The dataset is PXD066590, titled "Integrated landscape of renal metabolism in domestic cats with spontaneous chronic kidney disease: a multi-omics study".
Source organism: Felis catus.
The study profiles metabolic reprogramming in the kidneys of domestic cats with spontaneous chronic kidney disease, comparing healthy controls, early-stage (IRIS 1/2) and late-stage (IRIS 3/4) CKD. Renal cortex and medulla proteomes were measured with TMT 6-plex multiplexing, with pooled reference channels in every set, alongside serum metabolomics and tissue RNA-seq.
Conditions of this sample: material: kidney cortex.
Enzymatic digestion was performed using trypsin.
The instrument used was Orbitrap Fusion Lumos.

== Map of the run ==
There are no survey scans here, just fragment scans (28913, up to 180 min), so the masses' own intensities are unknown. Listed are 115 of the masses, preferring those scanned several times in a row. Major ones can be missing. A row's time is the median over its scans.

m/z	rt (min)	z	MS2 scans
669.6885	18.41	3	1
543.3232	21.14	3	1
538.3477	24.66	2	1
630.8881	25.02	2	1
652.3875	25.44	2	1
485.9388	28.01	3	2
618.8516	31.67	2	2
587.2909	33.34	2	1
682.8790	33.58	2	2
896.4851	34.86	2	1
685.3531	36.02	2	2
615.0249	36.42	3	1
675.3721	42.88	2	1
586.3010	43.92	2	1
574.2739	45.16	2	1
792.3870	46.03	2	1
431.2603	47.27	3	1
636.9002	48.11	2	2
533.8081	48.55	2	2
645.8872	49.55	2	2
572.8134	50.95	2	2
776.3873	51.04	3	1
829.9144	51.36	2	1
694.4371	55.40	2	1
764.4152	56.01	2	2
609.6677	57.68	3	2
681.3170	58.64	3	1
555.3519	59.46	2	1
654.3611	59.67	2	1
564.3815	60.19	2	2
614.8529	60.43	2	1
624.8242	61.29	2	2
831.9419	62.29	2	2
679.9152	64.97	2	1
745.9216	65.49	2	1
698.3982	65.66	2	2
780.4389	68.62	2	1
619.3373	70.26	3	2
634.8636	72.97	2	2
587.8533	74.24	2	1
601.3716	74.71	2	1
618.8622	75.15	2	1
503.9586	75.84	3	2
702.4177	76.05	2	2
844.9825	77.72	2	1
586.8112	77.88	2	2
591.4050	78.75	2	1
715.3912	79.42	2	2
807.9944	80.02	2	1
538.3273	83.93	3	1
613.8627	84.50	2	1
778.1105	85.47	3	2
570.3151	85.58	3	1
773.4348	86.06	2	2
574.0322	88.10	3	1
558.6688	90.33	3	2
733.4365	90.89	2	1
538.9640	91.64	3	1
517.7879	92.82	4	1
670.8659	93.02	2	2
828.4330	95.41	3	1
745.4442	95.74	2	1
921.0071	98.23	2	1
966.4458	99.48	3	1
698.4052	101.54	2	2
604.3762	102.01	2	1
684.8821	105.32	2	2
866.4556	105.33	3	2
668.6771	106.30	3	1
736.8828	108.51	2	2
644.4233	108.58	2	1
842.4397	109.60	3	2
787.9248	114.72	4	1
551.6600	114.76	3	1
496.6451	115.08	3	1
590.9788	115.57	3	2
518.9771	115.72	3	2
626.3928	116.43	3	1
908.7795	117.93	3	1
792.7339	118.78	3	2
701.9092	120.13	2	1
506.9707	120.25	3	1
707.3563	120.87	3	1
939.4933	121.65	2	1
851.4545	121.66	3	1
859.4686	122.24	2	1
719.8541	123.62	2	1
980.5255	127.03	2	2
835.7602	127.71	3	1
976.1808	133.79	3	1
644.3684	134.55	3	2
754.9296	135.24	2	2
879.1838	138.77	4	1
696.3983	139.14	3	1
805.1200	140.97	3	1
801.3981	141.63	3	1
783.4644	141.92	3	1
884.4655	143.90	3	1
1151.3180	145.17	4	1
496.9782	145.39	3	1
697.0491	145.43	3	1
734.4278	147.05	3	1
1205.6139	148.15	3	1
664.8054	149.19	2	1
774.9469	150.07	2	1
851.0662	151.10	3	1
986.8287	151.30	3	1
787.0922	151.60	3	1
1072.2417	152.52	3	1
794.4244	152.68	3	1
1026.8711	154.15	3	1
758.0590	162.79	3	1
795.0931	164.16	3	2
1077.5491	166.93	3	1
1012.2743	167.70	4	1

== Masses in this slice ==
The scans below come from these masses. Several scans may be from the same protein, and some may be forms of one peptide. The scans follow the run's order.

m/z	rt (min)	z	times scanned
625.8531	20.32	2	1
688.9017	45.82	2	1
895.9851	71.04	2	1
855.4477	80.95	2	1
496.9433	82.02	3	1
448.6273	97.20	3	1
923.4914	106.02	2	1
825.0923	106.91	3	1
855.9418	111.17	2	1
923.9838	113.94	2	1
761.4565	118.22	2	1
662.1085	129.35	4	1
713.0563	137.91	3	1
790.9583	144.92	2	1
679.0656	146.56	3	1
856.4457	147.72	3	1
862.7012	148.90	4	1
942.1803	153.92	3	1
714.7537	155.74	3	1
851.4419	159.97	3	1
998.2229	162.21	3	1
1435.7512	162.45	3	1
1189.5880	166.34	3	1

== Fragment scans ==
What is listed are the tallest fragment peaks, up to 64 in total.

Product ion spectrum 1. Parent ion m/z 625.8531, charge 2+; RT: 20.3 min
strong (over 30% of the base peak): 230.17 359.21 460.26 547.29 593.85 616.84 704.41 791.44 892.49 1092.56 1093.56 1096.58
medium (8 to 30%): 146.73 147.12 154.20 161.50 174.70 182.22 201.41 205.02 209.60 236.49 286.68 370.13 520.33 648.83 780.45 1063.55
Potential peptides:
- (tmt)-ETSPSGSK(tmt) - probable
Source protein: Coiled-coil-helix-coiled-coil-helix domain containing 3 (CHCHD3, A0ABI7WKS1)
Fragment matches: 704.41 = y5, 230.17 = tag ion, 359.21 = b1, 892.49 = y7, 616.84 = prec-H2O^2, 547.29 = b3, 791.44 = y6, 460.26 = b2, 520.33 = y3

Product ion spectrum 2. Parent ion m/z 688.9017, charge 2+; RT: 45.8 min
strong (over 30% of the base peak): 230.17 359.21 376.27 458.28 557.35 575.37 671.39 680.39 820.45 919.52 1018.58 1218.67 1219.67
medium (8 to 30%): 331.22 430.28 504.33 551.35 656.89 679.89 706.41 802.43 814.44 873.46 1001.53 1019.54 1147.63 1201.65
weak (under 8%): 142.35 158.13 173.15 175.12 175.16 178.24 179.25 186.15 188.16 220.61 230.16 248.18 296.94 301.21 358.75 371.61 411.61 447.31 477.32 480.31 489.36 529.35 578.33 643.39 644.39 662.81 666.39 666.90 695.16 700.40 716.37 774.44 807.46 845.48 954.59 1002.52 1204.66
Potential peptides:
- (tmt)-EVVNMAQK(tmt) - confident
Source protein: glutathione transferase (GSTA4, A0ABI7YEF1)
Fragment matches: 230.17 = tag ion, 359.21 = b1, 458.28 = b2, 820.45 = y5, 376.27 = y1, 919.52 = y6, 671.39 = b4, 575.37 = y3, 557.35 = b3, 1018.58 = y7, 873.46 = b6, 802.43 = b5, 504.33 = y2, 1001.53 = b7, 331.22 = a1, 706.41 = y4, 679.89 = prec-H2O^2, 430.28 = a2, 774.44 = a5, 529.35 = a3, 643.39 = a4

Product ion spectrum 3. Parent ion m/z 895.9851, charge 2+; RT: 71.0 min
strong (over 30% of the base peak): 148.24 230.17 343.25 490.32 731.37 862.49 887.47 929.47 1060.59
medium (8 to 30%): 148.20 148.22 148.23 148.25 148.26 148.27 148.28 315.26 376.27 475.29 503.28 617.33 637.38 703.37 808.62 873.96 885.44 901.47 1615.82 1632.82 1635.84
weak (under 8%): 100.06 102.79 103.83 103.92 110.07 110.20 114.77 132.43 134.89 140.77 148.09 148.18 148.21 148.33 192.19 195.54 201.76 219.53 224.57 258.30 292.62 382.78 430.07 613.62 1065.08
Potential peptides:
- (tmt)-LC(cam)NNPTPQFGGK(tmt) - confident
Source protein: Thrombospondin 1 (THBS1, A0ABI7YQD1)
Fragment matches: 862.49 = y6, 230.17 = tag ion, 731.37 = b4, 1060.59 = y8, 490.32 = y3, 929.47 = b6, 887.47 = prec-NH3^2, 343.25 = b1, 703.37 = a4, 617.33 = b3, 503.28 = b2, 315.26 = a1, 637.38 = y4, 901.47 = a6, 376.27 = y1, 475.29 = a2

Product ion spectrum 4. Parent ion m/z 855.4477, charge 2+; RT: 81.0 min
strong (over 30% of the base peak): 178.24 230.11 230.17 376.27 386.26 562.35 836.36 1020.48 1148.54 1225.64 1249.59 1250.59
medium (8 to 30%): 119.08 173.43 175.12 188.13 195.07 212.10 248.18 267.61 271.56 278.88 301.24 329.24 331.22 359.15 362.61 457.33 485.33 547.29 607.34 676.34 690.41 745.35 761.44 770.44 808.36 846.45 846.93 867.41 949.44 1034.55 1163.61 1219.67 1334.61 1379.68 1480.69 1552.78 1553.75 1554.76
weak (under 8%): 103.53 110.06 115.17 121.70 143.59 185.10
Potential peptides:
- (tmt)-TSEEC(cam)IAQWK(tmt) - confident
Source protein: Tyrosine--tRNA ligase (YARS1, A0ABI8AN20)
Fragment matches: 230.17 = tag ion, 376.27 = y1, 562.35 = y2, 1020.48 = b7, 836.36 = b5, 1148.54 = b8, 949.44 = b6, 690.41 = y3, 761.44 = y4, 808.36 = a5, 846.45 = prec-H2O^2, 1334.61 = b9, 1163.61 = y7, 1379.68 = y9, 331.22 = b1, 676.34 = b4, 846.93 = prec-NH3^2, 547.29 = b3, 1034.55 = y6

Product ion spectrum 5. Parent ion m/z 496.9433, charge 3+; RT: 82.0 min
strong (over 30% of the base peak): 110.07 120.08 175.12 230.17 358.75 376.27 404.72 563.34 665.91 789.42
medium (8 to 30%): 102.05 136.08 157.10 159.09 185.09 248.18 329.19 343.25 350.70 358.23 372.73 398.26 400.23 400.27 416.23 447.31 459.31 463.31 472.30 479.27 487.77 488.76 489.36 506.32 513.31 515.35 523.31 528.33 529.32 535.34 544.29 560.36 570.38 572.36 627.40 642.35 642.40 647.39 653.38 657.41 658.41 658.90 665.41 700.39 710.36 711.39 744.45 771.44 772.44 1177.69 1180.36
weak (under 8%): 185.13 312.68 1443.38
Potential peptides:
- (tmt)-LGYHFELAGPR - confident
Source protein: WH2 domain-containing protein (LMOD1, A0ABI7W838)
Fragment matches: 230.17 = tag ion, 110.07 = imm H, 563.34 = b3, 120.08 = imm F, 175.12 = y1, 789.42 = y7, 642.35 = y6, 513.31 = y5, 136.08 = imm Y, 535.34 = a3, 343.25 = b1, 400.27 = b2, 350.70 = b4^2, 700.39 = b4, 488.76 = b6^2, 102.05 = imm E, 400.23 = y4, 329.19 = y3

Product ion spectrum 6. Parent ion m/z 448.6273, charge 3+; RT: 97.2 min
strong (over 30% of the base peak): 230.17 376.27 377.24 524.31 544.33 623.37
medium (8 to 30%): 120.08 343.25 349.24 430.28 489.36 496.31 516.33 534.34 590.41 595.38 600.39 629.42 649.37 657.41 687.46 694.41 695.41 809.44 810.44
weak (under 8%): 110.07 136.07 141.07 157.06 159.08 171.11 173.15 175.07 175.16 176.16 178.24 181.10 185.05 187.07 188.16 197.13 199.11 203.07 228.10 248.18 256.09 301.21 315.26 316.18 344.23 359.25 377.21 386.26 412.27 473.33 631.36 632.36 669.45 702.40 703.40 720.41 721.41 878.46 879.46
Potential peptides:
- (tmt)-ISNIPTIK(tmt) - confident
Source protein: glutathione transferase (GSTA4, A0ABI7YEF1)
Fragment matches: 376.27 = y1, 544.33 = b3, 230.17 = tag ion, 489.36 = y2, 687.46 = y4, 590.41 = y3, 516.33 = a3, 430.28 = b2, 657.41 = b4, 629.42 = a4, 343.25 = b1, 171.11 = int PT-CO, 315.26 = a1, 669.45 = y4-H2O, 199.11 = int PT, 412.27 = b2-H2O, 181.10 = int PT-H2O, 344.23 = y4^2, 359.25 = y1-NH3

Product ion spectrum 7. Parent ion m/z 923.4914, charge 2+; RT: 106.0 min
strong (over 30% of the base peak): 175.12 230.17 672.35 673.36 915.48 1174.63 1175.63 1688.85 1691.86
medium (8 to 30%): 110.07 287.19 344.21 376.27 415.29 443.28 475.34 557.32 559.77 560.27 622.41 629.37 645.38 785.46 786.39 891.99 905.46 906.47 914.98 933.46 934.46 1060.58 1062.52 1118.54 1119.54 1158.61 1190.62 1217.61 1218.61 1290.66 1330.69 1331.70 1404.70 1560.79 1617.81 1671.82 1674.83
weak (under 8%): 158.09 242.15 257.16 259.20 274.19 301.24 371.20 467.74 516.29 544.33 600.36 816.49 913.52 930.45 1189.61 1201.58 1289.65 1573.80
Potential peptides:
- (tmt)-GGVNDNFQGVLQNVR - confident
Source protein: Thrombospondin 1 (THBS1, A0ABI7YQD1)
Fragment matches: 672.35 = b5, 230.17 = tag ion, 1174.63 = y10, 175.12 = y1, 415.29 = a3, 443.28 = b3, 344.21 = b2, 914.98 = prec-NH3^2, 786.39 = b6, 1118.54 = b9, 785.46 = y7, 1217.61 = b10, 934.46 = b7 M+1, 287.19 = b1, 933.46 = b7, 629.37 = y5, 557.32 = b4, 1190.62 = a10 M+1, 1330.69 = b11, 905.46 = a7, 1060.58 = y9, 274.19 = y2, 1189.61 = a10, 371.20 = y3-NH3, 1289.65 = y11, 516.29 = y4, 913.52 = y8, 158.09 = y1-NH3, 257.16 = y2-NH3, 259.20 = a1

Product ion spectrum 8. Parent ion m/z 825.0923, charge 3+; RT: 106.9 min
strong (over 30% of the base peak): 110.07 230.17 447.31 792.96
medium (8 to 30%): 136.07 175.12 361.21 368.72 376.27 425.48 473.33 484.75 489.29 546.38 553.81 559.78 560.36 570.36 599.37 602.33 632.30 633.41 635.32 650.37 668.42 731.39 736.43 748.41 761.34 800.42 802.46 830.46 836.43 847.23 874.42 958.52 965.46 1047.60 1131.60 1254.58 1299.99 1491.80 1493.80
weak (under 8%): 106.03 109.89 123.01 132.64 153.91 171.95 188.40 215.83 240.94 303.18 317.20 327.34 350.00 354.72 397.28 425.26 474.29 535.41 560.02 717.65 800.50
Potential peptides:
- (tmt)-LQQHIQELENHLEAEEGAR - confident
Source protein: Myosin heavy chain 14 (MYH14, A0ABI8A7B1)
Fragment matches: 230.17 = tag ion, 110.07 = imm H, 874.42 = y8, 368.72 = b4^2, 632.30 = y6, 761.34 = y7, 553.81 = b7^2, 489.29 = b6^2, 736.43 = b4, 599.37 = b3, 1254.58 = y11, 175.12 = y1, 800.42 = b11^2, 303.18 = y3, 425.26 = b5^2

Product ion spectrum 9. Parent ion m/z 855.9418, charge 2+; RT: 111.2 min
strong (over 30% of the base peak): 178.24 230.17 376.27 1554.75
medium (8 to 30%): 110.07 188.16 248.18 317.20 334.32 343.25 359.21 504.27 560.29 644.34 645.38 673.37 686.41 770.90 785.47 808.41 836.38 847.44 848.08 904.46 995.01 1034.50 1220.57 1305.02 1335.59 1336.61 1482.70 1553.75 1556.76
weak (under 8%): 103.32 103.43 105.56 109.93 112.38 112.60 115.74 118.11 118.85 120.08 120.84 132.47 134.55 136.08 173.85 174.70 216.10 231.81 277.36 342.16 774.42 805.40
Potential peptides:
- (tmt)-SGEGITEMWDK(tmt) - confident
Source protein: Metabolism of cobalamin associated A (MMAA, A0ABI7ZM88)
Fragment matches: 230.17 = tag ion, 376.27 = y1, 1034.50 = b8, 808.41 = y4, 560.29 = b4, 317.20 = b1, 645.38 = a5, 673.37 = b5, 774.42 = b6

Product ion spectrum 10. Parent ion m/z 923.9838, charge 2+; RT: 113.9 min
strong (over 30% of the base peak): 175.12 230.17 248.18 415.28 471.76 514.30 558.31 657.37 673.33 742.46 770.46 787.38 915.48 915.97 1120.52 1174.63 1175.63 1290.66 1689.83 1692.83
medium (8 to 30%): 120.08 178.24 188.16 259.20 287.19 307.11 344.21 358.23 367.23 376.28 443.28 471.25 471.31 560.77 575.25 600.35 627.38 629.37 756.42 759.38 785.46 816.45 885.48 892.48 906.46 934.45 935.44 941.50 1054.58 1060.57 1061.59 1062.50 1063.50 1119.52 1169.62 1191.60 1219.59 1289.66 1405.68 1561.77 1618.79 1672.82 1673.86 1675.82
Compared with scan 7, this peptide measures about 0.98 Da heavier. Recurring here: scan 7's b1, b2, b3, y1, y5, y7, y10 and y11. Moved by the same mass: scan 7's b4 to 558.31, b5 to 673.33, b6 to 787.38, b7 to 934.45, b9 to 1119.52.
Potential peptides:
- (tmt)-GGVN(deam)DNFQGVLQNVR - confident
Source protein: Thrombospondin 1 (THBS1, A0ABI7YQD1)
Fragment matches: 230.17 = tag ion, 673.33 = b5, 558.31 = b4, 1174.63 = y10, 175.12 = y1, 915.48 = prec-NH3^2, 787.38 = b6, 415.28 = a3, 344.21 = b2, 1119.52 = b9, 1289.66 = y11, 443.28 = b3, 1063.50 = b8 M+1, 785.46 = y7, 1062.50 = b8, 287.19 = b1, 629.37 = y5, 759.38 = a6, 259.20 = a1, 934.45 = b7, 120.08 = imm F

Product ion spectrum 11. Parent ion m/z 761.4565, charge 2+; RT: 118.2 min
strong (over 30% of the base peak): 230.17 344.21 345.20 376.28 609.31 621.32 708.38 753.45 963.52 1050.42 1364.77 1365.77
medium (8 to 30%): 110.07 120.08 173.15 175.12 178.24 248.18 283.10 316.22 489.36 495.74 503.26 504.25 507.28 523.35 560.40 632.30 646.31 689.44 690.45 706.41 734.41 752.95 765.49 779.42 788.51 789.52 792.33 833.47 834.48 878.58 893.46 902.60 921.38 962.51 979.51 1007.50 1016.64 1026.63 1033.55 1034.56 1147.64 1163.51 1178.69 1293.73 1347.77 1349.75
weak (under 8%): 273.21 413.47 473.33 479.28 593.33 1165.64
Potential peptides:
- (tmt)-NYNLVEALK(tmt) - confident
Source protein: Serpin domain-containing protein (SERPIND1, A0ABI8AET7)
Fragment matches: 230.17 = tag ion, 376.28 = y1, 621.32 = b3, 344.21 = b1, 734.41 = b4, 1178.69 = y8, 752.95 = prec-NH3^2, 560.40 = y3, 962.51 = b6, 689.44 = y4, 833.47 = b5, 706.41 = a4, 489.36 = y2, 507.28 = b2, 788.51 = y5, 316.22 = a1, 1033.55 = b7, 593.33 = a3, 479.28 = a2

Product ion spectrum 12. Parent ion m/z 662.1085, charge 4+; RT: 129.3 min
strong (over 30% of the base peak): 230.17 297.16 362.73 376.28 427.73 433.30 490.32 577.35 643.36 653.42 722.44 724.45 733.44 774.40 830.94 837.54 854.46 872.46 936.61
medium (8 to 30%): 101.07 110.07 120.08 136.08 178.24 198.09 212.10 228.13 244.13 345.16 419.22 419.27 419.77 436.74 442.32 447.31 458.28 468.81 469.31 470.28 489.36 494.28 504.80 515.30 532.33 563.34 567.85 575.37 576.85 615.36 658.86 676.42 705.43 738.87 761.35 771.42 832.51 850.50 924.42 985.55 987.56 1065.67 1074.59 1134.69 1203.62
Potential peptides:
- (tmt)-IDGQQTIIAC(cam)IESHQFQAK(tmt) - confident
Source protein: F-actin-capping protein subunit alpha-2 (CAPZA2, A0M8S9)
Fragment matches: 376.28 = y1, 643.36 = b4, 774.40 = y11^2, 230.17 = tag ion, 722.44 = y4, 830.94 = y12^2, 854.46 = b6-H2O, 872.46 = b6, 771.42 = b5, 447.31 = y2, 850.50 = y5, 575.37 = y3, 738.87 = y10^2, 515.30 = b3, 101.07 = imm Q, 985.55 = b7, 458.28 = b2, 615.36 = a4, 1203.62 = y8, 494.28 = y6^2, 658.86 = y9^2, 987.56 = y6, 120.08 = imm F, 1074.59 = y7, 110.07 = imm H, 345.16 = int IAC(cam)
Further peaks fit a co-eluting peptide: (tmt)-VLPNAIVQSVGVSGGK(tmt), charge 3, m/z 661.74; its peaks: 433.30 = y2, 442.32 = b2, 490.32 = y3, 577.35 = y4, 653.42 = b4, 676.42 = y5, 724.45 = b5, 733.44 = y6, 832.51 = y7, 837.54 = b6, 936.61 = b7

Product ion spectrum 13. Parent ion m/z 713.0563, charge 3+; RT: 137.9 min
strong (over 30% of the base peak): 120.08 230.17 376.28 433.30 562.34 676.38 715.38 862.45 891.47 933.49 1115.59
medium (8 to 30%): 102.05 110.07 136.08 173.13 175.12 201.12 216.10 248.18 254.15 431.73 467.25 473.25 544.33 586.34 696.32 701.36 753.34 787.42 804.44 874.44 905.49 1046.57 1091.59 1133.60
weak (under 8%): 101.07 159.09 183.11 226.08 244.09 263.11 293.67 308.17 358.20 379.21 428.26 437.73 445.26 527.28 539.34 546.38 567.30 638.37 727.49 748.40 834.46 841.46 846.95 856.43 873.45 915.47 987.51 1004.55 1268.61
Potential peptides:
- (tmt)-NEIEFALSISQNEGK(tmt) - confident
Source protein: Aminopeptidase (ERAP1, A0ABI7WVQ6)
Fragment matches: 715.38 = b4, 933.49 = b6, 862.45 = b5, 433.30 = y2, 376.28 = y1, 891.47 = y6, 1115.59 = b8-H2O, 120.08 = imm F, 676.38 = y4, 230.17 = tag ion, 562.34 = y3, 1046.57 = b7, 804.44 = y5, 586.34 = b3, 1133.60 = b8, 473.25 = b2, 787.42 = y5-NH3, 874.44 = y6-NH3, 216.10 = int SQ, 201.12 = int LS, 173.13 = int LS-CO, 905.49 = a6, 1091.59 = y8, 102.05 = imm E, 544.33 = y3-H2O, 1004.55 = y7, 183.11 = int LS-H2O, 873.45 = y6-H2O, 445.26 = a2, 437.73 = y6-NH3^2, 101.07 = imm Q, 244.09 = int NE, 915.47 = b6-H2O, 226.08 = int NE-H2O

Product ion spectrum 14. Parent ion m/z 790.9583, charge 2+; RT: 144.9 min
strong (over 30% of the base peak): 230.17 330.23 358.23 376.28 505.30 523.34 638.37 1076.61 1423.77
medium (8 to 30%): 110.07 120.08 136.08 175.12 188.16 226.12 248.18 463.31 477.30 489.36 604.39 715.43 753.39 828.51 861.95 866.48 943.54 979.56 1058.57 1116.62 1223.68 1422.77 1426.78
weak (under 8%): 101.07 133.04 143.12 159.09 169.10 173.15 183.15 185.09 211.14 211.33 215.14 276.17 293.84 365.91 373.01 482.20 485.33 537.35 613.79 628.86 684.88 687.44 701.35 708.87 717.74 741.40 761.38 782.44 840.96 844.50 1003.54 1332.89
Potential peptides:
- (tmt)-QFPILDDFK(tmt) - confident
Source protein: Serpin domain-containing protein (SERPIND1, A0ABI8AET7)
Fragment matches: 230.17 = tag ion, 358.23 = b1, 523.34 = y2, 1076.61 = y7, 505.30 = b2, 376.28 = y1, 638.37 = y3, 330.23 = a1, 477.30 = a2, 866.48 = y5, 1223.68 = y8, 1058.57 = b7, 943.54 = b6, 753.39 = y4, 715.43 = b4, 120.08 = imm F, 979.56 = y6, 828.51 = b5, 101.07 = imm Q, 211.14 = int PI, 701.35 = int PILDDF, 782.44 = prec-NH3^2, 183.15 = int PI-CO

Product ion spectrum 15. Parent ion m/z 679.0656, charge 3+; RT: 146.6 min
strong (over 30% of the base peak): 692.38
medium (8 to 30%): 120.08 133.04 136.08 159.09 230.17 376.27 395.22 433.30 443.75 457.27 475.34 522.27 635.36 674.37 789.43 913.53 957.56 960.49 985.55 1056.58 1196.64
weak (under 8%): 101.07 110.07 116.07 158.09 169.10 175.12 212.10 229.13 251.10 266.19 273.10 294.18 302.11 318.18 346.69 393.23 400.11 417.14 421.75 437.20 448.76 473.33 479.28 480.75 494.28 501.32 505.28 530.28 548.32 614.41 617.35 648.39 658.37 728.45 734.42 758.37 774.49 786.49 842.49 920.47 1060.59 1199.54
Potential peptides:
- (tmt)-ASLINNAFQLVSN(deam)GK(tmt) - probable
Source protein: Aminopeptidase (ERAP1, A0ABI7WVQ6)
Fragment matches: 635.36 = y4, 376.27 = y1, 120.08 = imm F, 230.17 = tag ion, 433.30 = y2, 913.53 = b7, 957.56 = y7-H2O, 614.41 = b4, 548.32 = y3, 728.45 = b5, 734.42 = y5, 501.32 = b3, 473.33 = a3, 617.35 = y4-H2O, 1060.59 = b8, 479.28 = y7-H2O^2, 318.18 = y4^2, 842.49 = b6, 101.07 = imm Q

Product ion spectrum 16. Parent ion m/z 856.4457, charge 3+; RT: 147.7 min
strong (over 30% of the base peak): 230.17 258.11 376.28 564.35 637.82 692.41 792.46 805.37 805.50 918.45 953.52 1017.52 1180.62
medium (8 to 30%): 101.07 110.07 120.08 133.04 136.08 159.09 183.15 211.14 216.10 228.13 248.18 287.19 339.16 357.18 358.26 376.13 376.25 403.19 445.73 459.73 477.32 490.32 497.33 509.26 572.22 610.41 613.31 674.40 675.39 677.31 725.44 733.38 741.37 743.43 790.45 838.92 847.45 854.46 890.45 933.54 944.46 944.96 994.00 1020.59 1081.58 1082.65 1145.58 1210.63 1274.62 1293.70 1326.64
Potential peptides:
- (tmt)-NM(ox)ADQIVQEIC(cam)SQIQSTK(tmt) - confident
Source protein: Transketolase (TKT, A0ABI7YVR3)
Fragment matches: 918.45 = b6, 230.17 = tag ion, 805.37 = b5, 1017.52 = b7, 692.41 = y4, 376.28 = y1, 564.35 = y3, 805.50 = y5, 953.52 = b7-CH4SO, 258.11 = int QE, 1180.62 = y8, 1020.59 = y7, 1274.62 = b9, 677.31 = b4, 477.32 = y2, 674.40 = y4-H2O, 854.46 = b6-CH4SO, 376.13 = int C(cam)SQ, 1145.58 = b8, 1210.63 = b9-CH4SO, 101.07 = imm Q, 228.13 = int VQ, 675.39 = y4-NH3, 741.37 = b5-CH4SO, 357.18 = int DQI, 1081.58 = b8-CH4SO, 613.31 = b4-CH4SO, 890.45 = a6, 358.26 = y1-H2O, 133.04 = imm C(cam), 216.10 = int SQ, 1293.70 = y9

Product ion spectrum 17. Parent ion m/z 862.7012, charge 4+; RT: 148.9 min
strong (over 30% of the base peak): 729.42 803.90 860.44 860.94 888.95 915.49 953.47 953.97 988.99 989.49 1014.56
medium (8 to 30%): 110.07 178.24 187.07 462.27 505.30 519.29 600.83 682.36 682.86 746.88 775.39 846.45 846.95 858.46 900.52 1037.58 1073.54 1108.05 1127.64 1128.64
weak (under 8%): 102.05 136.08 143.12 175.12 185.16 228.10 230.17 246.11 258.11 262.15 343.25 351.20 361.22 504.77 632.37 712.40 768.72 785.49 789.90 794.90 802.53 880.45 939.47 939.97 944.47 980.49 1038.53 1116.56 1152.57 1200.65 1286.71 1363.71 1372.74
Potential peptides:
- (tmt)-ILTVEDHYYEGGIGEAVSSALVGEPGITVSR - confident
Source protein: Transketolase (TKT, A0ABI7YVR3)
Fragment matches: 915.49 = y9, 729.42 = y7, 803.90 = b12^2, 953.97 = b15^2 M+1, 989.49 = b16^2 M+1, 953.47 = b15^2, 988.99 = b16^2, 860.94 = b13^2 M+1, 888.95 = b14^2, 860.44 = b13^2, 1014.56 = y10, 746.88 = b10^2, 600.83 = b8^2, 900.52 = b6, 519.29 = b7^2, 187.07 = int EG, 1128.64 = y11 M+1, 682.86 = b9^2 M+1, 682.36 = b9^2, 858.46 = y8, 1127.64 = y11, 775.39 = b11^2, 110.07 = imm H, 462.27 = y4, 1037.58 = b7, 1200.65 = b8, 175.12 = y1, 1038.53 = b17^2, 785.49 = b5, 712.40 = y7-NH3, 102.05 = imm E, 343.25 = b1, 632.37 = y6, 794.90 = b12-H2O^2, 262.15 = y2, 228.10 = int SSA-H2O, 246.11 = int SSA, 258.11 = int GEA, 1363.71 = b9, 361.22 = y3, 1372.74 = y14, 944.47 = b15-H2O^2, 1116.56 = b19-H2O^2, 230.17 = tag ion, 136.08 = imm Y

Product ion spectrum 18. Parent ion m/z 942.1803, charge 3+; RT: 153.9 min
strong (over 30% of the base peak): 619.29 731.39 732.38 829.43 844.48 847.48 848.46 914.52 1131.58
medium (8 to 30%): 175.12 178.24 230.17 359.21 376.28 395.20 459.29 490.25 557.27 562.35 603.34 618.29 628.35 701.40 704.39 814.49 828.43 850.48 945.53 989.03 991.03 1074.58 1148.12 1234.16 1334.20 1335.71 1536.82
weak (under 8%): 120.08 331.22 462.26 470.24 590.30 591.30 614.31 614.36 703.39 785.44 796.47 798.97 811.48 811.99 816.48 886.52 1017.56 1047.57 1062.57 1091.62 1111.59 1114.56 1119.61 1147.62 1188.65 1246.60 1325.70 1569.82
Potential peptides:
- (tmt)-EMIQLPGTRPILDPADFLGLQDR - confident
Source protein: NADPH:adrenodoxin oxidoreductase, mitochondrial (FDXR, A0ABI8AL56)
Fragment matches: 1131.58 = y10, 847.48 = b13^2, 731.39 = b4, 848.46 = y7, 844.48 = b5, 989.03 = b16^2, 230.17 = tag ion, 175.12 = y1, 490.25 = b2, 359.21 = b1, 603.34 = b3, 628.35 = b9^2, 991.03 = y18^2, 1148.12 = b19^2 M+1, 1062.57 = b17^2, 331.22 = a1, 1569.82 = y14, 462.26 = a2, 1147.62 = b19^2, 1325.70 = b22^2, 1047.57 = y19^2, 120.08 = imm F, 1111.59 = y20^2, 816.48 = a5, 1246.60 = y11

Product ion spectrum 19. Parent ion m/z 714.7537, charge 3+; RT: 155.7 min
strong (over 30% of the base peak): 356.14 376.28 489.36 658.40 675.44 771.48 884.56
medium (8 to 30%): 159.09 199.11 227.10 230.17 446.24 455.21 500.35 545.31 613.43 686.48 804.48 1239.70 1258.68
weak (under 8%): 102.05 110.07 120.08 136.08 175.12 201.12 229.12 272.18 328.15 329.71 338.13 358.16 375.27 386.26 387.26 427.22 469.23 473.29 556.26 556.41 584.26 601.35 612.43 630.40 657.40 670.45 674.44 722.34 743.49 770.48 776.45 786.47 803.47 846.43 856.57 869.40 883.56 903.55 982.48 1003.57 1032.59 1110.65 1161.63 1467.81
Potential peptides:
- (tmt)-TDVLILPEEVEWIK(tmt) - confident
Source protein: Aminopeptidase (ERAP1, A0ABI7WVQ6)
Fragment matches: 771.48 = b5, 884.56 = b6, 376.28 = y1, 658.40 = b4, 489.36 = y2, 356.14 = int PEE, 675.44 = y3, 804.48 = y4, 227.10 = int PE, 545.31 = b3, 159.09 = imm W, 230.17 = tag ion, 446.24 = b2, 1258.68 = y8, 199.11 = int PE-CO, 1239.70 = b9, 455.21 = int PEEV, 903.55 = y5, 630.40 = a4, 786.47 = y4-H2O, 584.26 = int PEEVE, 743.49 = a5, 469.23 = int LPEE, 1032.59 = y6, 1467.81 = b11, 201.12 = int EV-CO, 229.12 = int EV, 102.05 = imm E, 1110.65 = b8, 1161.63 = y7, 856.57 = a6, 329.71 = y3-NH3^2, 358.16 = int EEV, 338.13 = int PEE-H2O

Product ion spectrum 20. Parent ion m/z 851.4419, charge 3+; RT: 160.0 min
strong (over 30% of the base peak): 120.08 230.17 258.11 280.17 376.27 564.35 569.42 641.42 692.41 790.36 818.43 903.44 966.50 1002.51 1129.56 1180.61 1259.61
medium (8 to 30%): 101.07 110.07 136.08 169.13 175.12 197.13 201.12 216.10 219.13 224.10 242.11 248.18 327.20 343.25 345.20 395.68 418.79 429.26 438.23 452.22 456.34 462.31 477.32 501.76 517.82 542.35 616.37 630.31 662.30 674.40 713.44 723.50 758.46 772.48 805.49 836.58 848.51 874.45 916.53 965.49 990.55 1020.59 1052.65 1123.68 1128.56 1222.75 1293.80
Against scan 16, the neutral mass is about 15.01 Da lighter. The peaks in common include scan 16's y1, y2, y3, y4, y5, y7 and y8. Moved by the same mass: that scan's b4 to 662.30, b5 to 790.36, b6 to 903.44, b7 to 1002.51, b9 to 1259.61.
Potential peptides:
- (tmt)-N(deam)MADQIVQEIC(cam)SQIQSTK(tmt) - confident
Source protein: Transketolase (TKT, A0ABI7YVR3)
Fragment matches: 903.44 = b6, 790.36 = b5, 692.41 = y4, 1002.51 = b7, 376.27 = y1, 564.35 = y3, 230.17 = tag ion, 1259.61 = b9, 1180.61 = y8, 477.32 = y2, 805.49 = y5, 1020.59 = y7, 662.30 = b4, 345.20 = b1, 101.07 = imm Q, 674.40 = y4-H2O, 916.53 = y6-NH3

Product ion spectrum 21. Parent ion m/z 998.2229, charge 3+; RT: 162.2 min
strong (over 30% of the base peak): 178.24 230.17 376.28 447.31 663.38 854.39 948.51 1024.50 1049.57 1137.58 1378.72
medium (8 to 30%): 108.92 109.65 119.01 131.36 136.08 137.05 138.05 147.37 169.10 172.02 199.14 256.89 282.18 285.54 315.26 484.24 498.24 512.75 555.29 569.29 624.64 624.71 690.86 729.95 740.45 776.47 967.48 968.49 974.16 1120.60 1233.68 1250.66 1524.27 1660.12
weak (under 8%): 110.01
Potential peptides:
- (tmt)-FC(cam)SETIGIIQPALVLATGDLTDAK(tmt) with an M+1 precursor - confident
Source protein: Transmembrane protein 62 (TMEM62, A0ABI7ZD42)
Fragment matches: 1024.50 = b7, 1137.58 = b8, 376.28 = y1, 447.31 = y2, 1049.57 = y8, 230.17 = tag ion, 854.39 = b5, 663.38 = y4, 1378.72 = b10, 948.51 = y7, 1250.66 = b9, 776.47 = y5, 1120.60 = y9, 967.48 = b6, 282.18 = int PAL, 1233.68 = y10, 169.10 = int PA

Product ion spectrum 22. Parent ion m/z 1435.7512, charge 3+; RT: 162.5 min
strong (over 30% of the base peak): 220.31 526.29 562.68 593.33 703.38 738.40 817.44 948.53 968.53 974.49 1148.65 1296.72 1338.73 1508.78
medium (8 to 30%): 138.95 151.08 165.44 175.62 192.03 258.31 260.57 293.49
Potential peptides:
- (tmt)-HLEEPLSLQELDTSSGVLLPFFDPDTNIVYLC(cam)GK(tmt) - probable
Source protein: Coronin (CORO1A, A0ABI7ZW80)
Fragment matches: 703.38 = b10^2, 738.40 = b4, 817.44 = b12^2, 1148.65 = b8, 1508.78 = y11, 968.53 = y6, 974.49 = b16-H2O^2, 1296.72 = y9, 948.53 = b6, 593.33 = y3

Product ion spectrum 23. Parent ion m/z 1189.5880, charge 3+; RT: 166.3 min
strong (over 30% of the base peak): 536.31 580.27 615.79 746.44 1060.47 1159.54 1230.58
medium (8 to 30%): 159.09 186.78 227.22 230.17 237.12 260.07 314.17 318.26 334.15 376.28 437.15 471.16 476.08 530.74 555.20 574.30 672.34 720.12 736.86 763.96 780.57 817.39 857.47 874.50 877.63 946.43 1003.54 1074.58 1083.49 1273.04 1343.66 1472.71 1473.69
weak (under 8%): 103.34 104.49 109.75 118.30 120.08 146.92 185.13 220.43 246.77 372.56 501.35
Potential peptides:
- (tmt)-TQDQDENVALEAC(cam)EFWLTLAEQPIC(cam)K(tmt) - confident
Source protein: Importin N-terminal domain-containing protein (TNPO1, A0ABI7YDY2)
Fragment matches: 746.44 = y4, 1159.54 = b8, 536.31 = y2, 1230.58 = b9, 1060.47 = b7, 1074.58 = y7, 874.50 = y5, 857.47 = y5-NH3, 1003.54 = y6, 376.28 = y1, 817.39 = b5, 1343.66 = b10, 230.17 = tag ion, 574.30 = b3, 314.17 = int ALE, 437.15 = int C(cam)EF, 1472.71 = b11, 159.09 = imm W, 946.43 = b6, 334.15 = int FW, 120.08 = imm F, 185.13 = int AL

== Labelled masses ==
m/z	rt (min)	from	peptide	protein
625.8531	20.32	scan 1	(tmt)-ETSPSGSK(tmt)	CHCHD3
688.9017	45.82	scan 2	(tmt)-EVVNMAQK(tmt)	GSTA4
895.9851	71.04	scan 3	(tmt)-LC(cam)NNPTPQFGGK(tmt)	THBS1
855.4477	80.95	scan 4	(tmt)-TSEEC(cam)IAQWK(tmt)	YARS1
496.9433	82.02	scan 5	(tmt)-LGYHFELAGPR	LMOD1
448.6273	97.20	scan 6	(tmt)-ISNIPTIK(tmt)	GSTA4
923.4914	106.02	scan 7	(tmt)-GGVNDNFQGVLQNVR	THBS1
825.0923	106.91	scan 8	(tmt)-LQQHIQELENHLEAEEGAR	MYH14
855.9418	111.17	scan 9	(tmt)-SGEGITEMWDK(tmt)	MMAA
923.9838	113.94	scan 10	(tmt)-GGVN(deam)DNFQGVLQNVR	THBS1
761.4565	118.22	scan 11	(tmt)-NYNLVEALK(tmt)	SERPIND1
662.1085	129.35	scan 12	(tmt)-IDGQQTIIAC(cam)IESHQFQAK(tmt)	CAPZA2
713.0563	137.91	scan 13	(tmt)-NEIEFALSISQNEGK(tmt)	ERAP1
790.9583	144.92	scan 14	(tmt)-QFPILDDFK(tmt)	SERPIND1
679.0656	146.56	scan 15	(tmt)-ASLINNAFQLVSN(deam)GK(tmt)	ERAP1
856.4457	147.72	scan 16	(tmt)-NM(ox)ADQIVQEIC(cam)SQIQSTK(tmt)	TKT
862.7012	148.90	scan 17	(tmt)-ILTVEDHYYEGGIGEAVSSALVGEPGITVSR	TKT
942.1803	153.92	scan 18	(tmt)-EMIQLPGTRPILDPADFLGLQDR	FDXR
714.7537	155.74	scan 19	(tmt)-TDVLILPEEVEWIK(tmt)	ERAP1
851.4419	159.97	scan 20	(tmt)-N(deam)MADQIVQEIC(cam)SQIQSTK(tmt)	TKT
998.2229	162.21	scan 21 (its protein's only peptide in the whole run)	(tmt)-FC(cam)SETIGIIQPALVLATGDLTDAK(tmt) with an M+1 precursor	TMEM62 (rests on one peptide)
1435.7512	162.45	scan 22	(tmt)-HLEEPLSLQELDTSSGVLLPFFDPDTNIVYLC(cam)GK(tmt)	CORO1A
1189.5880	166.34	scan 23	(tmt)-TQDQDENVALEAC(cam)EFWLTLAEQPIC(cam)K(tmt)	TNPO1

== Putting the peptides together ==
- Scans 2 and 6: 2 peptides of glutathione transferase (GSTA4, A0ABI7YEF1). These scans cover residues 120-127 and 188-195 of its 222 residues.
- Scans 3, 7 and 10: 2 peptides of Thrombospondin 1 (THBS1, A0ABI7YQD1). These scans cover residues 202-216 and 518-529 of its 1170 residues.
- Scans 11 and 14: 2 peptides of Serpin domain-containing protein (SERPIND1, A0ABI8AET7). These scans cover residues 226-234 and 399-407 of its 496 residues.
- Scans 13, 15 and 19: 3 peptides of Aminopeptidase (ERAP1, A0ABI7WVQ6). These scans cover residues 622-635, 673-687 and 835-849 of its 977 residues.
- Scans 16, 17 and 20: 2 peptides of Transketolase (TKT, A0ABI7YVR3). These scans cover residues 328-345 and 619-649 of its 686 residues.